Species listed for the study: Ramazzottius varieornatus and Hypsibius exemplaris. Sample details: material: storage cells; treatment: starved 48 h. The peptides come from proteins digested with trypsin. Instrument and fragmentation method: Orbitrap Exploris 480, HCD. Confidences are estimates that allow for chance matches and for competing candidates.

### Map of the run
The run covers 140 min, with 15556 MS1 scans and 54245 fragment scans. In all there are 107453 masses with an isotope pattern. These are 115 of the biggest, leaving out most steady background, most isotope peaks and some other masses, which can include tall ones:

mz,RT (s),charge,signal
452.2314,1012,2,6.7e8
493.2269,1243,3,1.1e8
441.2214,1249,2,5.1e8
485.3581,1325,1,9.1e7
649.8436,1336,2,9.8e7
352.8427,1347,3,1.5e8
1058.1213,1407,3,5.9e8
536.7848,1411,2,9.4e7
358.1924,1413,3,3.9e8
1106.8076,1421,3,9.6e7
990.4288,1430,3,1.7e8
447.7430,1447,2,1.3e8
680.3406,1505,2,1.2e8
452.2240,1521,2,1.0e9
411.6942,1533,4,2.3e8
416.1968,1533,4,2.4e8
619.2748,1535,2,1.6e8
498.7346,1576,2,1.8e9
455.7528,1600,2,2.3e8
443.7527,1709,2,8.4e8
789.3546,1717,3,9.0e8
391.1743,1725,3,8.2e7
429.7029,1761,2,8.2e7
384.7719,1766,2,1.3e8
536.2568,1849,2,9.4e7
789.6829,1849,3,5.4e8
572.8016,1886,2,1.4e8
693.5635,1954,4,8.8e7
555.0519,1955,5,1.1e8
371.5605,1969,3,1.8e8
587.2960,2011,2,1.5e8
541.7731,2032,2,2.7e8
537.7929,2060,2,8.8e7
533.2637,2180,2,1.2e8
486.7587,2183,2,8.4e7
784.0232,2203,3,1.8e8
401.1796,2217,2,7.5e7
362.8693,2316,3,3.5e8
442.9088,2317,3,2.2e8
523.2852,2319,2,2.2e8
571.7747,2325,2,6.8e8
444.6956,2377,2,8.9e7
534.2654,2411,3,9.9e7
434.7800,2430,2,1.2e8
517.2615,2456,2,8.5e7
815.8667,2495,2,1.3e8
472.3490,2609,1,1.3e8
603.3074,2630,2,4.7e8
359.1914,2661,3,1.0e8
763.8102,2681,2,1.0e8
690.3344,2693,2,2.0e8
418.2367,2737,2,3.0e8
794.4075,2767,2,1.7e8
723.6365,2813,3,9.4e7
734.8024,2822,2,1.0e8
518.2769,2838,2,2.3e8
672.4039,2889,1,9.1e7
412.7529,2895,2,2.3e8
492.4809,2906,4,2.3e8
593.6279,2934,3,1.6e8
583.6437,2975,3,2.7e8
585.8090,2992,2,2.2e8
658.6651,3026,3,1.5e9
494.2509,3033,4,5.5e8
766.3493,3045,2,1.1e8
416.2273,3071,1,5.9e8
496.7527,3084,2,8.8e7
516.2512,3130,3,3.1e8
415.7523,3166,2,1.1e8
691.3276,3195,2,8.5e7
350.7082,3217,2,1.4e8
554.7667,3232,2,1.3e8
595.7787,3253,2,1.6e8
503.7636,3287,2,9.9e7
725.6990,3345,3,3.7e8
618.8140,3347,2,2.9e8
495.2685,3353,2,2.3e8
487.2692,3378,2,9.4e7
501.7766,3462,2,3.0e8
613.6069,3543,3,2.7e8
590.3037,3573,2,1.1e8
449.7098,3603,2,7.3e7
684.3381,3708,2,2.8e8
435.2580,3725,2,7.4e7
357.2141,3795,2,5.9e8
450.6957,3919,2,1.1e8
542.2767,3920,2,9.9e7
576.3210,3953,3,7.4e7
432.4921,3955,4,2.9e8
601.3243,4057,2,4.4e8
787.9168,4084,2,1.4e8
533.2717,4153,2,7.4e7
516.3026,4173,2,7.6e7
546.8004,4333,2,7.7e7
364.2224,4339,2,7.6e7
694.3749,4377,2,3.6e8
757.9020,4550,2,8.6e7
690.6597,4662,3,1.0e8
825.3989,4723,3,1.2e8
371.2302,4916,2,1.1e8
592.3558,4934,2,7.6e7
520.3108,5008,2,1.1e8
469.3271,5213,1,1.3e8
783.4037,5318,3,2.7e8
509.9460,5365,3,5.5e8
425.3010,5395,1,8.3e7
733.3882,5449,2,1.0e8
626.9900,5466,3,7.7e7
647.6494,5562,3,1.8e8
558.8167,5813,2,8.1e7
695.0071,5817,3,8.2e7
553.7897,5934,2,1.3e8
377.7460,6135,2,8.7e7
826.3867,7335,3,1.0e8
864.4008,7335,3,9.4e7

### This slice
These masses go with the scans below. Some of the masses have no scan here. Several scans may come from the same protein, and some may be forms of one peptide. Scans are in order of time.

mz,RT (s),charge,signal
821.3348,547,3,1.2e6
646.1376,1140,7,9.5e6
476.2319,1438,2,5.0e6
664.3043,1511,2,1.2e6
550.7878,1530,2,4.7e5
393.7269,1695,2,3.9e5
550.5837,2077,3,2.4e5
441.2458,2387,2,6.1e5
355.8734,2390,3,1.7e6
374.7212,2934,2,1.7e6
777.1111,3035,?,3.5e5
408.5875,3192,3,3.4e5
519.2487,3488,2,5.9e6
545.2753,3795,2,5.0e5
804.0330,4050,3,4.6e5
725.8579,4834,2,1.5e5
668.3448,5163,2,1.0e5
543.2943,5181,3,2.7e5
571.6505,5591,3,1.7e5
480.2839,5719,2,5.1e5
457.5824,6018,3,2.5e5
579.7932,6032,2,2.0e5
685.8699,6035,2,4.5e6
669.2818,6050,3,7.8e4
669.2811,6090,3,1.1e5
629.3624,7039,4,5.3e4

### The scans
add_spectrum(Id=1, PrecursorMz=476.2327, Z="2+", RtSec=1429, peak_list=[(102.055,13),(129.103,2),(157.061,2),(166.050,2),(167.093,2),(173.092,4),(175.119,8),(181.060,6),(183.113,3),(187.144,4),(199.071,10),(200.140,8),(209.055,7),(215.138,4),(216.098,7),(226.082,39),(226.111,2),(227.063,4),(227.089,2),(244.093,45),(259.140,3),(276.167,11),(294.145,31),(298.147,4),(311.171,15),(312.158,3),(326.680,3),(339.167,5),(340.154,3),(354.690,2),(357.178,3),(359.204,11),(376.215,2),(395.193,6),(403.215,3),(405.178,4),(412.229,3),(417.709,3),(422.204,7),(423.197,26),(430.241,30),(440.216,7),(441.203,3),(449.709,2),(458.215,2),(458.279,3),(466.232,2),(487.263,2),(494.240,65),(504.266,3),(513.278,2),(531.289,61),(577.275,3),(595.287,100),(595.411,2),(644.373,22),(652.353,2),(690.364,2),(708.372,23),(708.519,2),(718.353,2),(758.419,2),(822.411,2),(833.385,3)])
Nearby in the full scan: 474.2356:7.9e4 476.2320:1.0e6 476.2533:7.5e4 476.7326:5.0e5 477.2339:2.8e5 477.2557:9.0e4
Best hit: ENITAM[+15.9949]TR
Confidence: confident
Could also be: none in contention
From: Malate dehydrogenase (RvY_00691, A0A1D1UDN2)
Assignments:
- 102.055: a_1
- 173.092: int. TA
- 175.119: y_1
- 187.144: int. IT-CO
- 215.138: int. IT
- 216.098: a_2
- 226.082: b_2-H2O
- 244.093: b_2
- 259.140: y_2-NH3
- 276.167: y_2
- 298.147: y_5²⁺
- 339.167: b_3-H2O
- 340.154: b_3-NH3
- 354.690: y_6²⁺
- 357.178: b_3
- 359.204: y_3-CH4SO
- 430.241: y_4-CH4SO
- 440.216: b_4-H2O
- 441.203: b_4-NH3
- 494.240: y_4
- 531.289: y_5-CH4SO
- 577.275: y_5-H2O
- 595.287: y_5
- 644.373: y_6-CH4SO
- 690.364: y_6-H2O
- 708.372: y_6
- 758.419: y_7-CH4SO
- 822.411: y_7

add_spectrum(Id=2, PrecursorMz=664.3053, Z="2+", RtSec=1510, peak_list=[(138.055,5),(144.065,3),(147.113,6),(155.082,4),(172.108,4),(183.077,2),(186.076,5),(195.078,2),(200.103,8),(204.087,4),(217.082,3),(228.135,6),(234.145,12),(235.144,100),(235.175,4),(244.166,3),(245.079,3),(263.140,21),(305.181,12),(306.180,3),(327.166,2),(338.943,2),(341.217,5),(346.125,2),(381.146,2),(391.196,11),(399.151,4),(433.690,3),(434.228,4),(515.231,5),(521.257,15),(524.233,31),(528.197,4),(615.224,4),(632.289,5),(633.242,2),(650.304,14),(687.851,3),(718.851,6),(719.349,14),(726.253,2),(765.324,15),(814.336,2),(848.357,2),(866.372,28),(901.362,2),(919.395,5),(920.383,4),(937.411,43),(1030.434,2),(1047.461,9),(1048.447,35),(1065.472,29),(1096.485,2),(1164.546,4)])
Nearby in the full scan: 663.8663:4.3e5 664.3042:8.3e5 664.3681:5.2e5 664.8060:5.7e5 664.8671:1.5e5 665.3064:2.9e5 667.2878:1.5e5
Best hit: YVQATDESEASK
Confidence: confident
Could also be: none in contention
From: ADF-H domain-containing protein (RvY_01044, A0A1D1UQ94)
Assignments:
- 147.113: y_1
- 172.108: int. QA-CO
- 200.103: int. QA
- 217.082: int. TD
- 228.135: int. VQ
- 234.145: y_2
- 235.144: a_2
- 245.079: int. DE
- 263.140: b_2
- 305.181: y_3
- 346.125: int. TDE
- 391.196: b_3
- 433.690: y_8²⁺
- 434.228: y_4
- 521.257: y_5
- 524.233: y_10-H2O²⁺
- 632.289: y_6-H2O
- 650.304: y_6
- 765.324: y_7
- 848.357: y_8-H2O
- 866.372: y_8
- 919.395: y_9-H2O
- 920.383: y_9-NH3
- 937.411: y_9
- 1047.461: y_10-H2O
- 1048.447: y_10-NH3
- 1065.472: y_10
- 1164.546: y_11

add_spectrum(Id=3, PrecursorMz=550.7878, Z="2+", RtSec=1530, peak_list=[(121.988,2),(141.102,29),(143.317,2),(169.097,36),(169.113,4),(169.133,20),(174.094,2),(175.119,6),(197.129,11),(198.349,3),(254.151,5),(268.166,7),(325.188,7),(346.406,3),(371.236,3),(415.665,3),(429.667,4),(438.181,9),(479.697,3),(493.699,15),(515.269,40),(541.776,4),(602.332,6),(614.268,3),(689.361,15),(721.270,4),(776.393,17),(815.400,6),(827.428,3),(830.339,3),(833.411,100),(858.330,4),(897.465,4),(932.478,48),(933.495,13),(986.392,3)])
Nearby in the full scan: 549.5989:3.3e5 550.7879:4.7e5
Best hit: APVGSSSGSPVR
Confidence: confident
Could also be: none in contention
From: Malate dehydrogenase (RvY_00691, A0A1D1UDN2)
Assignments:
- 141.102: a_2
- 169.097: b_2
- 169.133: int. PV-CO
- 175.119: y_1
- 197.129: int. PV
- 254.151: int. PVG
- 268.166: b_3
- 325.188: b_4
- 371.236: y_3
- 515.269: y_11²⁺
- 541.776: p-H2O²⁺
- 602.332: y_6
- 689.361: y_7
- 776.393: y_8
- 815.400: y_9-H2O
- 833.411: y_9
- 932.478: y_10

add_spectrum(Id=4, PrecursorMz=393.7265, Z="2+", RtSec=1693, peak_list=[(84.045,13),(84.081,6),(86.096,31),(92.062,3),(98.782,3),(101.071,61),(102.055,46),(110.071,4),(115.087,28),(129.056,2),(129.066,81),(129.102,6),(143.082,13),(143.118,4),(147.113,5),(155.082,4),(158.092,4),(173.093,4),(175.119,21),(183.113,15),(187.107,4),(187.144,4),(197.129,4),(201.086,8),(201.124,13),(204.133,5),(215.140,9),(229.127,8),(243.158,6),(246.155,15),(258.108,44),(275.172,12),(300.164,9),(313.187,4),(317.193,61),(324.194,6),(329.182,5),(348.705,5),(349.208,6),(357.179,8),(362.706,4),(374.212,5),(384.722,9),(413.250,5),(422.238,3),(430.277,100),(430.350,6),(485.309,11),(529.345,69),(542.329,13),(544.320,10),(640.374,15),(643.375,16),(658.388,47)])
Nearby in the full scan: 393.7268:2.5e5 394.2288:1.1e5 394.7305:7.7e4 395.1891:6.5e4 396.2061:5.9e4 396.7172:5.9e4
Best hit: GAEVIAAR
Confidence: confident
Could also be: none in contention
From: Malate dehydrogenase (RvY_00691, A0A1D1UDN2)
Assignments:
- 84.045: immonium E-H2O
- 86.096: immonium L/I
- 101.071: a_2
- 102.055: immonium E
- 115.087: int. AA-CO
- 129.066: b_2
- 143.082: int. AA
- 158.092: y_1-NH3
- 173.093: int. AE-CO
- 175.119: y_1
- 201.086: int. AE
- 229.127: y_2-NH3
- 246.155: y_2
- 258.108: b_3
- 300.164: y_3-NH3
- 317.193: y_3
- 329.182: a_4
- 357.179: b_4
- 384.722: p-H2O²⁺
- 413.250: y_4-NH3
- 430.277: y_4
- 529.345: y_5
- 640.374: y_6-H2O
- 658.388: y_6

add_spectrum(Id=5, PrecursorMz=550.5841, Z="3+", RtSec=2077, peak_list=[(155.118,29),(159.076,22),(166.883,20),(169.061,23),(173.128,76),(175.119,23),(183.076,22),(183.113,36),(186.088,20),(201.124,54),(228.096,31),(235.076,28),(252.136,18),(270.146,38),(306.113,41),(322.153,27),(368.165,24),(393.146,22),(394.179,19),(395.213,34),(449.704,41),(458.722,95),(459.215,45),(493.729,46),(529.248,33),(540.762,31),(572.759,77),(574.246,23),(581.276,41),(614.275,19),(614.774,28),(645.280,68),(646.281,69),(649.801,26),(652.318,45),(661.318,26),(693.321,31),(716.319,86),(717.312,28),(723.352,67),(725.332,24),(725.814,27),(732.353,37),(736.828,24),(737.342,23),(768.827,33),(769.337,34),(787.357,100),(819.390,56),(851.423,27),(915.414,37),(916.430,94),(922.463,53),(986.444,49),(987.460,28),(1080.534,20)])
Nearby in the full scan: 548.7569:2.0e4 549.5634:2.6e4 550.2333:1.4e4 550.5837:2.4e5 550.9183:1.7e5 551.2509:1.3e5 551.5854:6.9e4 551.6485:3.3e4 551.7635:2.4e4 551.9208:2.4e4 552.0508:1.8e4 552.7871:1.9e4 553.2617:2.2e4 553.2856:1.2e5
Best hit: LSSAM[+15.9949]SAAQAAADHM[+15.9949]R
Confidence: confident
Could also be: none in contention
From: Malate dehydrogenase (RvY_00691, A0A1D1UDN2)
Assignments:
- 159.076: int. SA
- 173.128: a_2
- 175.119: y_1
- 183.113: b_2-H2O
- 201.124: b_2
- 235.076: int. M[+15.9949]S
- 270.146: b_3-H2O
- 306.113: int. SAM[+15.9949]
- 322.153: y_2
- 393.146: int. SSAM[+15.9949]
- 394.179: y_7²⁺
- 395.213: y_3-CH4SO
- 449.704: y_8-NH3²⁺
- 459.215: y_3
- 493.729: y_9²⁺
- 529.248: y_10²⁺
- 540.762: y_11-CH4SO²⁺
- 572.759: y_11²⁺
- 574.246: y_4
- 645.280: y_5
- 646.281: y_12²⁺
- 652.318: y_6-CH4SO
- 716.319: y_6
- 717.312: b_8-H2O
- 723.352: y_7-CH4SO
- 736.828: y_15-CH4SO²⁺
- 768.827: y_15²⁺
- 769.337: y_7-H2O
- 787.357: y_7
- 915.414: y_8
- 916.430: b_10-H2O
- 986.444: y_9
- 987.460: b_11-H2O

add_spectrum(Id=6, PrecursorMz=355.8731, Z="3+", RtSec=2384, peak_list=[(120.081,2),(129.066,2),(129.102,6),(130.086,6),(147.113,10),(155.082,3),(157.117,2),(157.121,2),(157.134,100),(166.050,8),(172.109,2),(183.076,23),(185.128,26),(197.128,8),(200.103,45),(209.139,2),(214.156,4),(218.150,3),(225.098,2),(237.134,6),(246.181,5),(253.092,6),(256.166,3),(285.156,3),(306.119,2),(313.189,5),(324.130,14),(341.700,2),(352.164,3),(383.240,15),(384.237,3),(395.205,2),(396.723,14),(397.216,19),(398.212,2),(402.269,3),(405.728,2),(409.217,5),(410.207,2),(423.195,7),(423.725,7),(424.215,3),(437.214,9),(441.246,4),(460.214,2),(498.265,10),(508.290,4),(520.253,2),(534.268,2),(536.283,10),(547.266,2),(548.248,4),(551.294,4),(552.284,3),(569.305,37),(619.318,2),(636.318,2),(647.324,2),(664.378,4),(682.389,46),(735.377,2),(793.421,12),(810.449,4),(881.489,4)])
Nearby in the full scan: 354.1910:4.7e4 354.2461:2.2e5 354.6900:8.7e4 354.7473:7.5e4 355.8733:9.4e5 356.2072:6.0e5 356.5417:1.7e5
Best hit: ALAQIADHVK
Confidence: confident
Could also be: none in contention
From: Malate dehydrogenase (RvY_00691, A0A1D1UDN2)
Assignments:
- 129.102: y_1-H2O
- 130.086: y_1-NH3
- 147.113: y_1
- 157.134: a_2
- 172.109: int. AQ-CO
- 185.128: b_2
- 200.103: int. AQ
- 209.139: int. HV-CO
- 225.098: int. DH-CO
- 237.134: int. HV
- 246.181: y_2
- 253.092: int. DH
- 256.166: b_3
- 285.156: y_5²⁺
- 313.189: int. LAQ
- 324.130: int. ADH
- 341.700: y_6²⁺
- 352.164: int. DHV
- 383.240: y_3
- 396.723: y_7-H2O²⁺
- 397.216: y_7-NH3²⁺
- 405.728: y_7²⁺
- 437.214: int. IADH
- 441.246: y_8²⁺
- 498.265: y_4
- 551.294: y_5-H2O
- 569.305: y_5
- 664.378: y_6-H2O
- 682.389: y_6
- 793.421: y_7-NH3
- 810.449: y_7
- 881.489: y_8

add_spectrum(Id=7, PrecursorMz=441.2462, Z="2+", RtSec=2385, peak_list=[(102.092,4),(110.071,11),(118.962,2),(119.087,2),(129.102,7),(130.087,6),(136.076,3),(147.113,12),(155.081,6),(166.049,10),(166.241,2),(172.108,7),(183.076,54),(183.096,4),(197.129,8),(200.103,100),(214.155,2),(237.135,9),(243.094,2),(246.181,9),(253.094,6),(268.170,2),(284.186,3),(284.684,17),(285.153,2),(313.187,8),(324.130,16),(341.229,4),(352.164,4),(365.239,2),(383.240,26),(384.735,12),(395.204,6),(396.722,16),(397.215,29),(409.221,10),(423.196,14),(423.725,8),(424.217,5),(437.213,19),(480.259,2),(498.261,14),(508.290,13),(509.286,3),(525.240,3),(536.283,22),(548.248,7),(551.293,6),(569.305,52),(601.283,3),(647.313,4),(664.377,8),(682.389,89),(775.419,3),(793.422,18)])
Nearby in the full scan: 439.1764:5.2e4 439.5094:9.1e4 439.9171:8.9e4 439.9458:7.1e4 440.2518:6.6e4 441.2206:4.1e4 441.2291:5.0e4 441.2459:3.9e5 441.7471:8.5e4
Relative to scan 6, the neutral mass is about 184.12 Da lighter. Shared peaks include that scan's y_1, y_2, y_3, y_5, y_5²⁺ and y_6.
Best hit: AQIADHVK
Confidence: confident
Could also be: none in contention
From: Malate dehydrogenase (RvY_00691, A0A1D1UDN2)
Assignments:
- 110.071: immonium H
- 129.102: y_1-H2O
- 130.087: y_1-NH3
- 147.113: y_1
- 172.108: a_2
- 183.076: b_2-NH3
- 200.103: b_2
- 237.135: int. HV
- 246.181: y_2
- 253.094: int. DH
- 285.153: y_5²⁺
- 313.187: b_3
- 324.130: int. ADH
- 352.164: int. DHV
- 383.240: y_3
- 396.722: y_7-H2O²⁺
- 397.215: y_7-NH3²⁺
- 423.196: int. ADHV
- 437.213: int. IADH
- 480.259: y_4-H2O
- 551.293: y_5-H2O
- 569.305: y_5
- 664.377: y_6-H2O
- 682.389: y_6
- 793.422: y_7-NH3

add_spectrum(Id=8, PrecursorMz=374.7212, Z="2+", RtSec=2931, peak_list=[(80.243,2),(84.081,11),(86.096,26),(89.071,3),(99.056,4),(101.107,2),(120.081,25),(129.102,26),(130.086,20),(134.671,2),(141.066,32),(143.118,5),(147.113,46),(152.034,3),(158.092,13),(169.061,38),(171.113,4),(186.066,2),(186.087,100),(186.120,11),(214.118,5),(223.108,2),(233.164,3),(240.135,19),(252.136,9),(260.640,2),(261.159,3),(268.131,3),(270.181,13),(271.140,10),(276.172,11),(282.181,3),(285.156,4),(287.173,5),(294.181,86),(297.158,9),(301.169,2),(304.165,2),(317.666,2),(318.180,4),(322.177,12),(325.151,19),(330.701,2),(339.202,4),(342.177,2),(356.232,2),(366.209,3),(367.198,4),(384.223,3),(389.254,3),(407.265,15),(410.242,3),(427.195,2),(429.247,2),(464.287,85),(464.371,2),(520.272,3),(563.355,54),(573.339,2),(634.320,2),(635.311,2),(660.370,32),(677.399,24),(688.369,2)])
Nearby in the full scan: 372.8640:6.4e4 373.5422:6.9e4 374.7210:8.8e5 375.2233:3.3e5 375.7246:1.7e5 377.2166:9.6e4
Best hit: ANVGIFK
Confidence: confident
Could also be: none in contention
From: Malate dehydrogenase (RvY_00691, A0A1D1UDN2)
Assignments:
- 84.081: immonium K-NH3
- 86.096: immonium L/I
- 101.107: immonium K
- 120.081: immonium F
- 129.102: y_1-H2O
- 130.086: y_1-NH3
- 143.118: int. GI-CO
- 147.113: y_1
- 158.092: a_2
- 169.061: b_2-NH3
- 171.113: int. GI
- 186.087: b_2
- 214.118: int. NV
- 233.164: int. IF-CO
- 261.159: int. IF
- 268.131: b_3-NH3
- 270.181: int. VGI
- 271.140: int. NVG
- 276.172: y_2-H2O
- 282.181: y_5²⁺
- 285.156: b_3
- 294.181: y_2
- 318.180: int. GIF
- 325.151: b_4-NH3
- 339.202: y_6²⁺
- 342.177: b_4
- 366.209: p-NH3²⁺
- 384.223: int. NVGI
- 389.254: y_3-H2O
- 407.265: y_3
- 464.287: y_4
- 563.355: y_5
- 660.370: y_6-NH3
- 677.399: y_6

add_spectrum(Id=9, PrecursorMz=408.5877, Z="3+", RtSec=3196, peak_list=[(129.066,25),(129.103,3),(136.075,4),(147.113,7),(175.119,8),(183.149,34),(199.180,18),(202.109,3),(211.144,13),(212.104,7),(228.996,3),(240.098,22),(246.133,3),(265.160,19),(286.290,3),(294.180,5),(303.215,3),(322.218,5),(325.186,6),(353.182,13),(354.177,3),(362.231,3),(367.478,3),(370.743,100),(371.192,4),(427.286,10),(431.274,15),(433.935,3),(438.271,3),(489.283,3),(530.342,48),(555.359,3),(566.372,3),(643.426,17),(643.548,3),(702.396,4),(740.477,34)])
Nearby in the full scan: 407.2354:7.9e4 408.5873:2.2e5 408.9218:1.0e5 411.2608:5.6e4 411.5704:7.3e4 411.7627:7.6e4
Best hit: EQLIPIVQKR
Confidence: confident
Could also be: none in contention
From: Malate dehydrogenase (RvY_00691, A0A1D1UDN2)
Assignments:
- 175.119: y_1
- 183.149: int. IP-CO
- 211.144: int. IP
- 240.098: b_2-H2O
- 303.215: y_2
- 322.218: y_5²⁺
- 353.182: b_3-H2O
- 362.231: y_6-NH3²⁺
- 370.743: y_6²⁺
- 371.192: b_3
- 427.286: y_7²⁺
- 431.274: y_3
- 438.271: int. PIVQ
- 530.342: y_4
- 643.426: y_5
- 740.477: y_6

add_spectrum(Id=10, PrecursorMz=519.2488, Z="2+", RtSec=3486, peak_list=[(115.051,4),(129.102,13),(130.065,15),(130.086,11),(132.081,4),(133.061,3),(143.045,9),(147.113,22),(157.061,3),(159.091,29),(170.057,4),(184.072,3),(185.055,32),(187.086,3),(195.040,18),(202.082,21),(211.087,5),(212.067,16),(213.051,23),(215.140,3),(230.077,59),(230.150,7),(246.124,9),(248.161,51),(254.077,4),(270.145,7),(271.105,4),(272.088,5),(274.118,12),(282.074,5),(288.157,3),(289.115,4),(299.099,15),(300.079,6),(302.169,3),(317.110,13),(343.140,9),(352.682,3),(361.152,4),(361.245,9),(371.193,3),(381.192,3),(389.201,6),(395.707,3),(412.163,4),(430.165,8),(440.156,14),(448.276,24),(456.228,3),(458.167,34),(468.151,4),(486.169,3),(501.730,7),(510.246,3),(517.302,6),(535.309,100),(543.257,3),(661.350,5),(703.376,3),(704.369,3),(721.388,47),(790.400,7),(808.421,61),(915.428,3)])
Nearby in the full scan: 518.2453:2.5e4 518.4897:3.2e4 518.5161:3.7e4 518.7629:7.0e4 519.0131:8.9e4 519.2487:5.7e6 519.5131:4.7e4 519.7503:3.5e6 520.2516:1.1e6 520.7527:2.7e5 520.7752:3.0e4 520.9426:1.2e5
Best hit: DNSWSSITK
Confidence: confident
Could also be: none in contention
From: Malate dehydrogenase (RvY_00691, A0A1D1UDN2)
Assignments:
- 129.102: y_1-H2O
- 130.086: y_1-NH3
- 147.113: y_1
- 159.091: immonium W
- 202.082: a_2
- 212.067: b_2-H2O
- 213.051: b_2-NH3
- 215.140: int. IT
- 230.077: b_2
- 230.150: y_2-H2O
- 246.124: int. SW-CO
- 248.161: y_2
- 270.145: int. SSI-H2O
- 274.118: int. SW
- 288.157: int. SSI
- 289.115: a_3
- 299.099: b_3-H2O
- 302.169: int. SIT
- 317.110: b_3
- 343.140: int. SWS-H2O
- 352.682: y_6-NH3²⁺
- 361.152: int. SWS
- 361.245: y_3
- 389.201: int. SSIT
- 395.707: y_7-H2O²⁺
- 448.276: y_4
- 510.246: p-H2O²⁺
- 517.302: y_5-H2O
- 535.309: y_5
- 703.376: y_6-H2O
- 721.388: y_6
- 808.421: y_7

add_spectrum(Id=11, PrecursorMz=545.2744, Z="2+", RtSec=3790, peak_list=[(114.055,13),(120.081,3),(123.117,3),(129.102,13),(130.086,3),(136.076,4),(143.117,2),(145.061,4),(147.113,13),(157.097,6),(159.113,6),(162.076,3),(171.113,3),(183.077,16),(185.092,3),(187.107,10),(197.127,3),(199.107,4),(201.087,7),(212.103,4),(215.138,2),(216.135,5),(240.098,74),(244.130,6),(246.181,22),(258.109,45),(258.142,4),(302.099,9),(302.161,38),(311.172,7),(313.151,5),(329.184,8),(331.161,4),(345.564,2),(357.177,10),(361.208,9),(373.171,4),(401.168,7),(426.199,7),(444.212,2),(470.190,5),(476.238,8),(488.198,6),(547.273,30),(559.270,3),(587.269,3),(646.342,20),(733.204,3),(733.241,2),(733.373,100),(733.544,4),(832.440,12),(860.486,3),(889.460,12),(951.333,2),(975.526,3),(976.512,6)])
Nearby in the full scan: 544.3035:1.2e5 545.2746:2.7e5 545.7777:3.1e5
Best hit: [+42.0106]-ASGVSVADDVK
Confidence: confident
Could also be: none in contention
From: ADF-H domain-containing protein (RvY_01044, A0A1D1UQ94)
Assignments:
- 114.055: b_1
- 129.102: y_1-H2O
- 130.086: y_1-NH3
- 143.117: int. VA-CO
- 145.061: int. SG
- 147.113: y_1
- 157.097: int. GV
- 159.113: int. VS-CO
- 171.113: int. VA
- 183.077: b_2-H2O
- 187.107: int. VS
- 201.087: b_2
- 240.098: b_3-H2O
- 244.130: int. SGV
- 246.181: y_2
- 258.109: b_3
- 302.099: int. ADD
- 329.184: a_4
- 331.161: int. SGVS
- 357.177: b_4
- 361.208: y_3
- 373.171: int. SVAD
- 401.168: int. VADD
- 426.199: b_5-H2O
- 444.212: b_5
- 476.238: y_4
- 547.273: y_5
- 646.342: y_6
- 733.373: y_7
- 832.440: y_8
- 889.460: y_9

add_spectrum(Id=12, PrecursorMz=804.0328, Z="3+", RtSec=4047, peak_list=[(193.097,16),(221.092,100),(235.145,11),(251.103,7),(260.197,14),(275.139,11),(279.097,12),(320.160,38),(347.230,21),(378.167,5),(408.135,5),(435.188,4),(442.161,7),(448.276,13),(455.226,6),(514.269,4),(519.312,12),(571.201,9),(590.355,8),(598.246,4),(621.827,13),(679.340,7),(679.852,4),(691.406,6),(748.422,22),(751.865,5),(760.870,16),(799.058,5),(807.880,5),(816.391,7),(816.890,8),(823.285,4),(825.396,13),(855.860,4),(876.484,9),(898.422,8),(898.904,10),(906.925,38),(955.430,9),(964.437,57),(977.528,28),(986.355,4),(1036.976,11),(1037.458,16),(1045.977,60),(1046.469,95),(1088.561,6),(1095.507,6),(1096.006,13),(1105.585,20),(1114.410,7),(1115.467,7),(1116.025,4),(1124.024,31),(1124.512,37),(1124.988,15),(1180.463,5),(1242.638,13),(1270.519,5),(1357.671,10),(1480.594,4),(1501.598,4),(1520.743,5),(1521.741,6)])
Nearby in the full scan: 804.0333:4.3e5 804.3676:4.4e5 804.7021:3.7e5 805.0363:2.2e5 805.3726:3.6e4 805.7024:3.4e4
Best hit: YGVYDYEYDHQTQGTAATSLK
Confidence: confident
Could also be: none in contention
From: ADF-H domain-containing protein (RvY_01044, A0A1D1UQ94)
Assignments:
- 193.097: a_2
- 221.092: b_2
- 251.103: int. YD-CO
- 260.197: y_2
- 279.097: int. YD
- 320.160: b_3
- 347.230: y_3
- 378.167: int. VYD
- 435.188: int. GVYD
- 442.161: int. YDY
- 448.276: y_4
- 519.312: y_5
- 571.201: int. YDYE
- 590.355: y_6
- 598.246: b_5
- 621.827: y_12²⁺
- 679.340: y_13²⁺
- 691.406: y_7
- 748.422: y_8
- 751.865: y_14-H2O²⁺
- 760.870: y_14²⁺
- 816.391: y_15-H2O²⁺
- 816.890: y_15-NH3²⁺
- 825.396: y_15²⁺
- 876.484: y_9
- 898.422: y_16-NH3²⁺
- 906.925: y_16²⁺
- 955.430: y_17-H2O²⁺
- 964.437: y_17²⁺
- 977.528: y_10
- 1036.976: y_18-H2O²⁺
- 1037.458: y_18-NH3²⁺
- 1045.977: y_18²⁺
- 1088.561: y_11-NH3
- 1095.507: y_19²⁺
- 1096.006: y_19²⁺ iso1
- 1105.585: y_11
- 1124.024: y_20²⁺
- 1242.638: y_12
- 1357.671: y_13
- 1520.743: y_14
- 1521.741: y_14 iso1

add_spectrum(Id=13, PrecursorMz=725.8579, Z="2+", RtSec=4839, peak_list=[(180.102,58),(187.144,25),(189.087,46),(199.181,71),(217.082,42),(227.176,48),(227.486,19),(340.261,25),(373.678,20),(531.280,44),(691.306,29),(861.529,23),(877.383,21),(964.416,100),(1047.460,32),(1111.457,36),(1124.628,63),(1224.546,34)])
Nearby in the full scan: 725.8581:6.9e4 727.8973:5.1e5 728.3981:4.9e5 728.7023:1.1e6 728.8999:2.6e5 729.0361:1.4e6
Best hit: LILM[+15.9949]SWC[+57.0215]PDTAK
Confidence: confident
Could also be: none in contention
From: ADF-H domain-containing protein (RvY_01044, A0A1D1UQ94)
Assignments:
- 189.087: int. DT-CO
- 199.181: a_2
- 217.082: int. DT
- 227.176: b_2
- 340.261: b_3
- 531.280: y_5
- 691.306: y_6
- 877.383: y_7
- 964.416: y_8
- 1047.460: y_9-CH4SO
- 1111.457: y_9
- 1224.546: y_10

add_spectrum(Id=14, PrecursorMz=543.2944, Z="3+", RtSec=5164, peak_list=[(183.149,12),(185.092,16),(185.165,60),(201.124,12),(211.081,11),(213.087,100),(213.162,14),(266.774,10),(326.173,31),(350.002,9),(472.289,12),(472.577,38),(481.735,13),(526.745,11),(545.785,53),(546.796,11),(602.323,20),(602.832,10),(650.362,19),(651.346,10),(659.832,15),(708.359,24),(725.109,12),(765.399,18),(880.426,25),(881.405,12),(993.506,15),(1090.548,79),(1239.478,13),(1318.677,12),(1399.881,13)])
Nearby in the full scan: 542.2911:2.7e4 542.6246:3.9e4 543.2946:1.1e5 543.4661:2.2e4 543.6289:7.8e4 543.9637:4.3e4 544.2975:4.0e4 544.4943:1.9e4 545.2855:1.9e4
Best hit: IVPDLPIDDFAREK
Confidence: confident
Could also be: none in contention
From: Malate dehydrogenase (RvY_00691, A0A1D1UDN2)
Assignments:
- 185.092: int. PD-CO
- 185.165: a_2
- 213.087: int. PD
- 213.162: b_2
- 326.173: int. PDL
- 472.577: y_12³⁺
- 545.785: y_9²⁺
- 602.323: y_10²⁺
- 650.362: y_5
- 659.832: y_11²⁺
- 708.359: y_12²⁺
- 765.399: y_6
- 880.426: y_7
- 993.506: y_8
- 1090.548: y_9
- 1318.677: y_11

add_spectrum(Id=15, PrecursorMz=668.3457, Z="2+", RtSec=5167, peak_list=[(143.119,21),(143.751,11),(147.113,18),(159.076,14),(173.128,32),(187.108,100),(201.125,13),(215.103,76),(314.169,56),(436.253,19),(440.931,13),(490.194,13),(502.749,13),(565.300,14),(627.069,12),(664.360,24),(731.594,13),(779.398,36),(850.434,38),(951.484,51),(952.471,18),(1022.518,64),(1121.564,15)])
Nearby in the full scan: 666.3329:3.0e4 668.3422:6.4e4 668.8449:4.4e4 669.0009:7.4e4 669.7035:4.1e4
Best hit: DVVATADVEAAFK
Confidence: confident
Could also be: none in contention
From: Malate dehydrogenase (RvY_00691, A0A1D1UDN2)
Assignments:
- 147.113: y_1
- 187.108: a_2
- 215.103: b_2
- 314.169: b_3
- 436.253: y_4
- 502.749: y_10-H2O²⁺
- 565.300: y_5
- 664.360: y_6
- 779.398: y_7
- 850.434: y_8
- 951.484: y_9
- 1022.518: y_10
- 1121.564: y_11

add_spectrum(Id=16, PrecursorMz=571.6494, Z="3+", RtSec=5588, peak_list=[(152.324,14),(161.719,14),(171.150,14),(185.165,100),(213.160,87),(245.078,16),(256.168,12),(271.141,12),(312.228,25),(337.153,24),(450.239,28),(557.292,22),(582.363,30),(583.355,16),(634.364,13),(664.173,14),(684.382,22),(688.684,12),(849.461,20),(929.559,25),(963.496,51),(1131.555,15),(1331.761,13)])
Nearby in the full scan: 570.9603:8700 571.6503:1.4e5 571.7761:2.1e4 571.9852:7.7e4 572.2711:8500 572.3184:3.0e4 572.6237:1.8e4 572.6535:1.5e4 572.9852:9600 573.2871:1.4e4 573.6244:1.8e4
Best hit: VLVVGNPANTNALICSK
Confidence: confident
Could also be: none in contention
From: Malate dehydrogenase (RvY_00691, A0A1D1UDN2)
Assignments:
- 185.165: a_2
- 213.160: b_2
- 256.168: int. VVG
- 271.141: int. VGN
- 312.228: b_3
- 337.153: y_3
- 450.239: y_4
- 557.292: y_11-H2O²⁺
- 582.363: b_6
- 634.364: y_6
- 849.461: y_8
- 963.496: y_9

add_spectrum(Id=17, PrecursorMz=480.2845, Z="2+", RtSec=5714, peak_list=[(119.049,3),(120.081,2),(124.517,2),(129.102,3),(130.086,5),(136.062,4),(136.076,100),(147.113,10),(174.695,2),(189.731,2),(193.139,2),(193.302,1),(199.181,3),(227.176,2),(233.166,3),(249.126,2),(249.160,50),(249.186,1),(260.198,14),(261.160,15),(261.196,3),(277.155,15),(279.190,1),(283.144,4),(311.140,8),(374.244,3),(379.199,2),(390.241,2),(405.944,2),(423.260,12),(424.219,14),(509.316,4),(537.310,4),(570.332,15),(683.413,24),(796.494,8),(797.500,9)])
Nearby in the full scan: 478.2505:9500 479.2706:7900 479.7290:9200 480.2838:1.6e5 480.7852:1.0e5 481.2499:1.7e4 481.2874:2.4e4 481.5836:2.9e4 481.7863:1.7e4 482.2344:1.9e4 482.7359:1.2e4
Best hit: YLIFYIK
Confidence: confident
Could also be: none in contention
From: ADF-H domain-containing protein (RvY_01044, A0A1D1UQ94)
Assignments:
- 120.081: immonium F
- 129.102: y_1-H2O
- 130.086: y_1-NH3
- 136.076: immonium Y
- 147.113: y_1
- 199.181: int. LI-CO
- 227.176: int. LI
- 233.166: int. IF-CO
- 249.160: a_2
- 260.198: y_2
- 261.160: int. IF
- 277.155: b_2
- 283.144: int. FY-CO
- 311.140: int. FY
- 374.244: int. LIF
- 390.241: b_3
- 423.260: y_3
- 509.316: a_4
- 537.310: b_4
- 570.332: y_4
- 683.413: y_5
- 796.494: y_6

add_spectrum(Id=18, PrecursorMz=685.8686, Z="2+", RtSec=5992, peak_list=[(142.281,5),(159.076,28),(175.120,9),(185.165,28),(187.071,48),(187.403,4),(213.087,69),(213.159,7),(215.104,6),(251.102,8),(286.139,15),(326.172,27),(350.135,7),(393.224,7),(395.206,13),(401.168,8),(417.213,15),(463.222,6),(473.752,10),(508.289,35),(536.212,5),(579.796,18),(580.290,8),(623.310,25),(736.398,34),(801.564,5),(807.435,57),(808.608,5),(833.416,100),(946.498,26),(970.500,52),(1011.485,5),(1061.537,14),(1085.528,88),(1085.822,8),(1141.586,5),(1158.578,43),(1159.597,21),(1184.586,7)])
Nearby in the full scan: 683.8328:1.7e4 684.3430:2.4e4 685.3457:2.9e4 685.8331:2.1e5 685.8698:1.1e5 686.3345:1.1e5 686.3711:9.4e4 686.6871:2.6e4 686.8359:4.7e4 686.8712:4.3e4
Compared with scan 14, this peptide measures about 257.14 Da lighter. Shared peaks include that scan's b_2. Moved by the same mass, divided by the ion's charge: that scan's y_5 to 393.224 (y_3 here), y_9 to 833.416 (y_7 here), y_9²⁺ to 417.213 (y_7²⁺ here), y_10²⁺ to 473.752 (y_8²⁺ here), y_11 to 1061.537 (y_9 here).
Best hit: IVPDLPIDDFAR
Confidence: confident
Could also be: none in contention
From: Malate dehydrogenase (RvY_00691, A0A1D1UDN2)
Assignments:
- 175.120: y_1
- 185.165: a_2
- 213.159: b_2
- 326.172: int. PDL
- 393.224: y_3
- 417.213: y_7²⁺
- 473.752: y_8²⁺
- 579.796: y_10²⁺
- 833.416: y_7
- 946.498: y_8
- 1061.537: y_9
- 1158.578: y_10
Probably mixed in: DAVDYALDLGYR [z=2] - b_2 187.071, b_3 286.139, y_3 395.206, b_4 401.168, y_4 508.289, y_6 736.398, y_7 807.435, y_8 970.500, y_9 1085.528

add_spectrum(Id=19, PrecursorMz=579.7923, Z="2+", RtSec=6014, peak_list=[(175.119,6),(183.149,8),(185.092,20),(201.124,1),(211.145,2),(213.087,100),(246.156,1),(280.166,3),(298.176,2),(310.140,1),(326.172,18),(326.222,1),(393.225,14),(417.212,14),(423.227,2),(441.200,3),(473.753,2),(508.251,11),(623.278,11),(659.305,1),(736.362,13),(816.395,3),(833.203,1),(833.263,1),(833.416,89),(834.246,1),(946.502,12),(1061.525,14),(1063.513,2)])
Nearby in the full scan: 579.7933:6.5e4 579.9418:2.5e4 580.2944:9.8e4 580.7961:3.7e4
Against scan 18, the neutral mass is about 212.15 Da lighter. Recurring here: that scan's y_1, y_3, y_7, y_7²⁺, y_8, y_8²⁺ and y_9.
Best hit: PDLPIDDFAR
Confidence: confident
Could also be: none in contention
From: Malate dehydrogenase (RvY_00691, A0A1D1UDN2)
Assignments:
- 175.119: y_1
- 183.149: int. LP-CO
- 185.092: a_2
- 211.145: int. LP
- 213.087: b_2
- 246.156: y_2
- 298.176: a_3
- 326.172: b_3
- 393.225: y_3
- 417.212: y_7²⁺
- 423.227: b_4
- 441.200: int. PIDD
- 473.753: y_8²⁺
- 508.251: y_4
- 623.278: y_5
- 659.305: int. PIDDFA
- 736.362: y_6
- 816.395: y_7-NH3
- 833.416: y_7
- 946.502: y_8
- 1061.525: y_9

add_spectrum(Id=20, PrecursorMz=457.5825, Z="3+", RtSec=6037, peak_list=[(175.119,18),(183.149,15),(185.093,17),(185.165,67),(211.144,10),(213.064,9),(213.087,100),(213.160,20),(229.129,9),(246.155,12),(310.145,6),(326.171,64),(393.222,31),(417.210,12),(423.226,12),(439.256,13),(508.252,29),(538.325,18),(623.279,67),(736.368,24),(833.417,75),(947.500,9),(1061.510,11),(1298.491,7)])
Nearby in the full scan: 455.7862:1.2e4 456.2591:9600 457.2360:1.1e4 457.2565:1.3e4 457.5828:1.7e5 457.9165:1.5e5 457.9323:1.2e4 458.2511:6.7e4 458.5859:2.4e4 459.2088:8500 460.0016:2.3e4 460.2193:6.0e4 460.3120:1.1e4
The same neutral mass as scan 18, in a different charge state. Recurring here: that scan's b_2, y_1, y_3, y_7 and y_7²⁺.
Best hit: IVPDLPIDDFAR
Confidence: confident
Could also be: none in contention
From: Malate dehydrogenase (RvY_00691, A0A1D1UDN2)
Assignments:
- 175.119: y_1
- 183.149: int. LP-CO
- 185.093: int. PD-CO
- 185.165: a_2
- 211.144: int. LP
- 213.087: int. PD
- 213.160: b_2
- 229.129: y_2-NH3
- 246.155: y_2
- 326.171: int. PDL
- 393.222: y_3
- 417.210: y_7²⁺
- 423.226: int. PDLP
- 439.256: int. DLPI
- 508.252: y_4
- 538.325: b_5
- 623.279: y_5
- 736.368: y_6
- 833.417: y_7

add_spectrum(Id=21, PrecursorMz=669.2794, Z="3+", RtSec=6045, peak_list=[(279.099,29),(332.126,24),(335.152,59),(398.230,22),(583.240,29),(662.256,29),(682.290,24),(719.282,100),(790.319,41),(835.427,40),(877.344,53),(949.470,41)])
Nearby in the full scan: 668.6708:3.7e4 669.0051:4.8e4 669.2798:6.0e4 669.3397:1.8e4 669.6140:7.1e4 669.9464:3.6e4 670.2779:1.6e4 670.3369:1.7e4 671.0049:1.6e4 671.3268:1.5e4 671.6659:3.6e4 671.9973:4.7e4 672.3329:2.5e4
Best hit: YDSFLQDLM[+15.9949]SAGPDDC[+57.0215]R
Confidence: fairly confident
Could also be: none in contention
From: ADF-H domain-containing protein (RvY_01044, A0A1D1UQ94)
Assignments:
- 279.099: b_2
- 335.152: y_2
- 662.256: y_5
- 719.282: y_6
- 790.319: y_7
- 877.344: y_8

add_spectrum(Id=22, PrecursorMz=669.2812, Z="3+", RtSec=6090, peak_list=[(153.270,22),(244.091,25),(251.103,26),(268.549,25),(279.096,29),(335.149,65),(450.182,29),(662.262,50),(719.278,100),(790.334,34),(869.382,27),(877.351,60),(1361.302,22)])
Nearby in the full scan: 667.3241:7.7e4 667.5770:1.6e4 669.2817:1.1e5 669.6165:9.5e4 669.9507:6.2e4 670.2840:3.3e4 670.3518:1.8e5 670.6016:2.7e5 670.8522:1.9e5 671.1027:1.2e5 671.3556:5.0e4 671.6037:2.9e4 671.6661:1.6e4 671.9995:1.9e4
Same precursor as scan 21. Shared peaks include that scan's b_2, y_2, y_5, y_6 and y_8.
Best hit: YDSFLQDLM[+15.9949]SAGPDDC[+57.0215]R
Confidence: fairly confident
Could also be: none in contention
From: ADF-H domain-containing protein (RvY_01044, A0A1D1UQ94)
Assignments:
- 251.103: a_2
- 279.096: b_2
- 335.149: y_2
- 450.182: y_3
- 662.262: y_5
- 719.278: y_6
- 869.382: b_7
- 877.351: y_8

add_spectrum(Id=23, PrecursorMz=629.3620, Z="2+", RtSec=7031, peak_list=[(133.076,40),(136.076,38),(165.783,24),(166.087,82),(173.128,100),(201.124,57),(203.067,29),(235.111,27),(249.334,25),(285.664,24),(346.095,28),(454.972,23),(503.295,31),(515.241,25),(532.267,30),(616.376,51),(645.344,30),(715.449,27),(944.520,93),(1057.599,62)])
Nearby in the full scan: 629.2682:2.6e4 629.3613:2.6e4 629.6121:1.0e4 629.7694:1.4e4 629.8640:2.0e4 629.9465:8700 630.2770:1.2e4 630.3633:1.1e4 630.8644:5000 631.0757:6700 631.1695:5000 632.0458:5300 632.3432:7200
Best hit: SLLNDVLNLTR
Confidence: fairly confident
Could also be: none in contention
From: Uncharacterized protein (RvY_05097-1, A0A1D1UWZ1)
Assignments:
- 173.128: a_2
- 201.124: b_2
- 503.295: y_4
- 616.376: y_5
- 715.449: y_6
- 944.520: y_8
- 1057.599: y_9

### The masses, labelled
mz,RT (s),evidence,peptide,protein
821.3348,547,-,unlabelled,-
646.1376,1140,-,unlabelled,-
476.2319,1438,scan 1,ENITAM[+15.9949]TR,Malate dehydrogenase (A0A1D1UDN2)
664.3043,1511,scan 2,YVQATDESEASK,ADF-H domain-containing protein (A0A1D1UQ94)
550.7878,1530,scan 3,APVGSSSGSPVR,Malate dehydrogenase (A0A1D1UDN2)
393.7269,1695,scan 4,GAEVIAAR,Malate dehydrogenase (A0A1D1UDN2)
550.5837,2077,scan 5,LSSAM[+15.9949]SAAQAAADHM[+15.9949]R,Malate dehydrogenase (A0A1D1UDN2)
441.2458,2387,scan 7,AQIADHVK,Malate dehydrogenase (A0A1D1UDN2)
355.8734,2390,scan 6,ALAQIADHVK,Malate dehydrogenase (A0A1D1UDN2)
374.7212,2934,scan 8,ANVGIFK,Malate dehydrogenase (A0A1D1UDN2)
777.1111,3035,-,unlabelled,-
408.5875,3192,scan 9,EQLIPIVQKR,Malate dehydrogenase (A0A1D1UDN2)
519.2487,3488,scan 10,DNSWSSITK,Malate dehydrogenase (A0A1D1UDN2)
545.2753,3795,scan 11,[+42.0106]-ASGVSVADDVK,ADF-H domain-containing protein (A0A1D1UQ94)
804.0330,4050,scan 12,YGVYDYEYDHQTQGTAATSLK,ADF-H domain-containing protein (A0A1D1UQ94)
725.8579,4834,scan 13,LILM[+15.9949]SWC[+57.0215]PDTAK,ADF-H domain-containing protein (A0A1D1UQ94)
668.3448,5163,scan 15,DVVATADVEAAFK,Malate dehydrogenase (A0A1D1UDN2)
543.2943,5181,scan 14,IVPDLPIDDFAREK,Malate dehydrogenase (A0A1D1UDN2)
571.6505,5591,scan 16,VLVVGNPANTNALICSK,Malate dehydrogenase (A0A1D1UDN2)
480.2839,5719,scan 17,YLIFYIK,ADF-H domain-containing protein (A0A1D1UQ94)
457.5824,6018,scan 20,IVPDLPIDDFAR,Malate dehydrogenase (A0A1D1UDN2)
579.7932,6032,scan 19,PDLPIDDFAR,Malate dehydrogenase (A0A1D1UDN2)
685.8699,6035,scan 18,IVPDLPIDDFAR,Malate dehydrogenase (A0A1D1UDN2)
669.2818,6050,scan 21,YDSFLQDLM[+15.9949]SAGPDDC[+57.0215]R,ADF-H domain-containing protein (A0A1D1UQ94)
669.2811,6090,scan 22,YDSFLQDLM[+15.9949]SAGPDDC[+57.0215]R,ADF-H domain-containing protein (A0A1D1UQ94)
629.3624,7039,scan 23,SLLNDVLNLTR,Uncharacterized protein (A0A1D1UWZ1)

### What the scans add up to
- Scans 1, 3, 4, 5, 6, 7, 8, 9, 10, 14, 15, 16, 18, 19 and 20: 14 peptides of Malate dehydrogenase (RvY_00691, A0A1D1UDN2). These scans cover residues 2-13, 74-86, 111-117, 133-149, 157-164, 170-179, 210-218, 228-245, 247-262 and 305-318 of its 340 residues.
- Scans 2, 11, 12, 13, 17, 21 and 22: 6 peptides of ADF-H domain-containing protein (RvY_01044, A0A1D1UQ94). These scans cover residues 2-12, 26-32, 49-86, 89-100 and 124-135 of its 148 residues.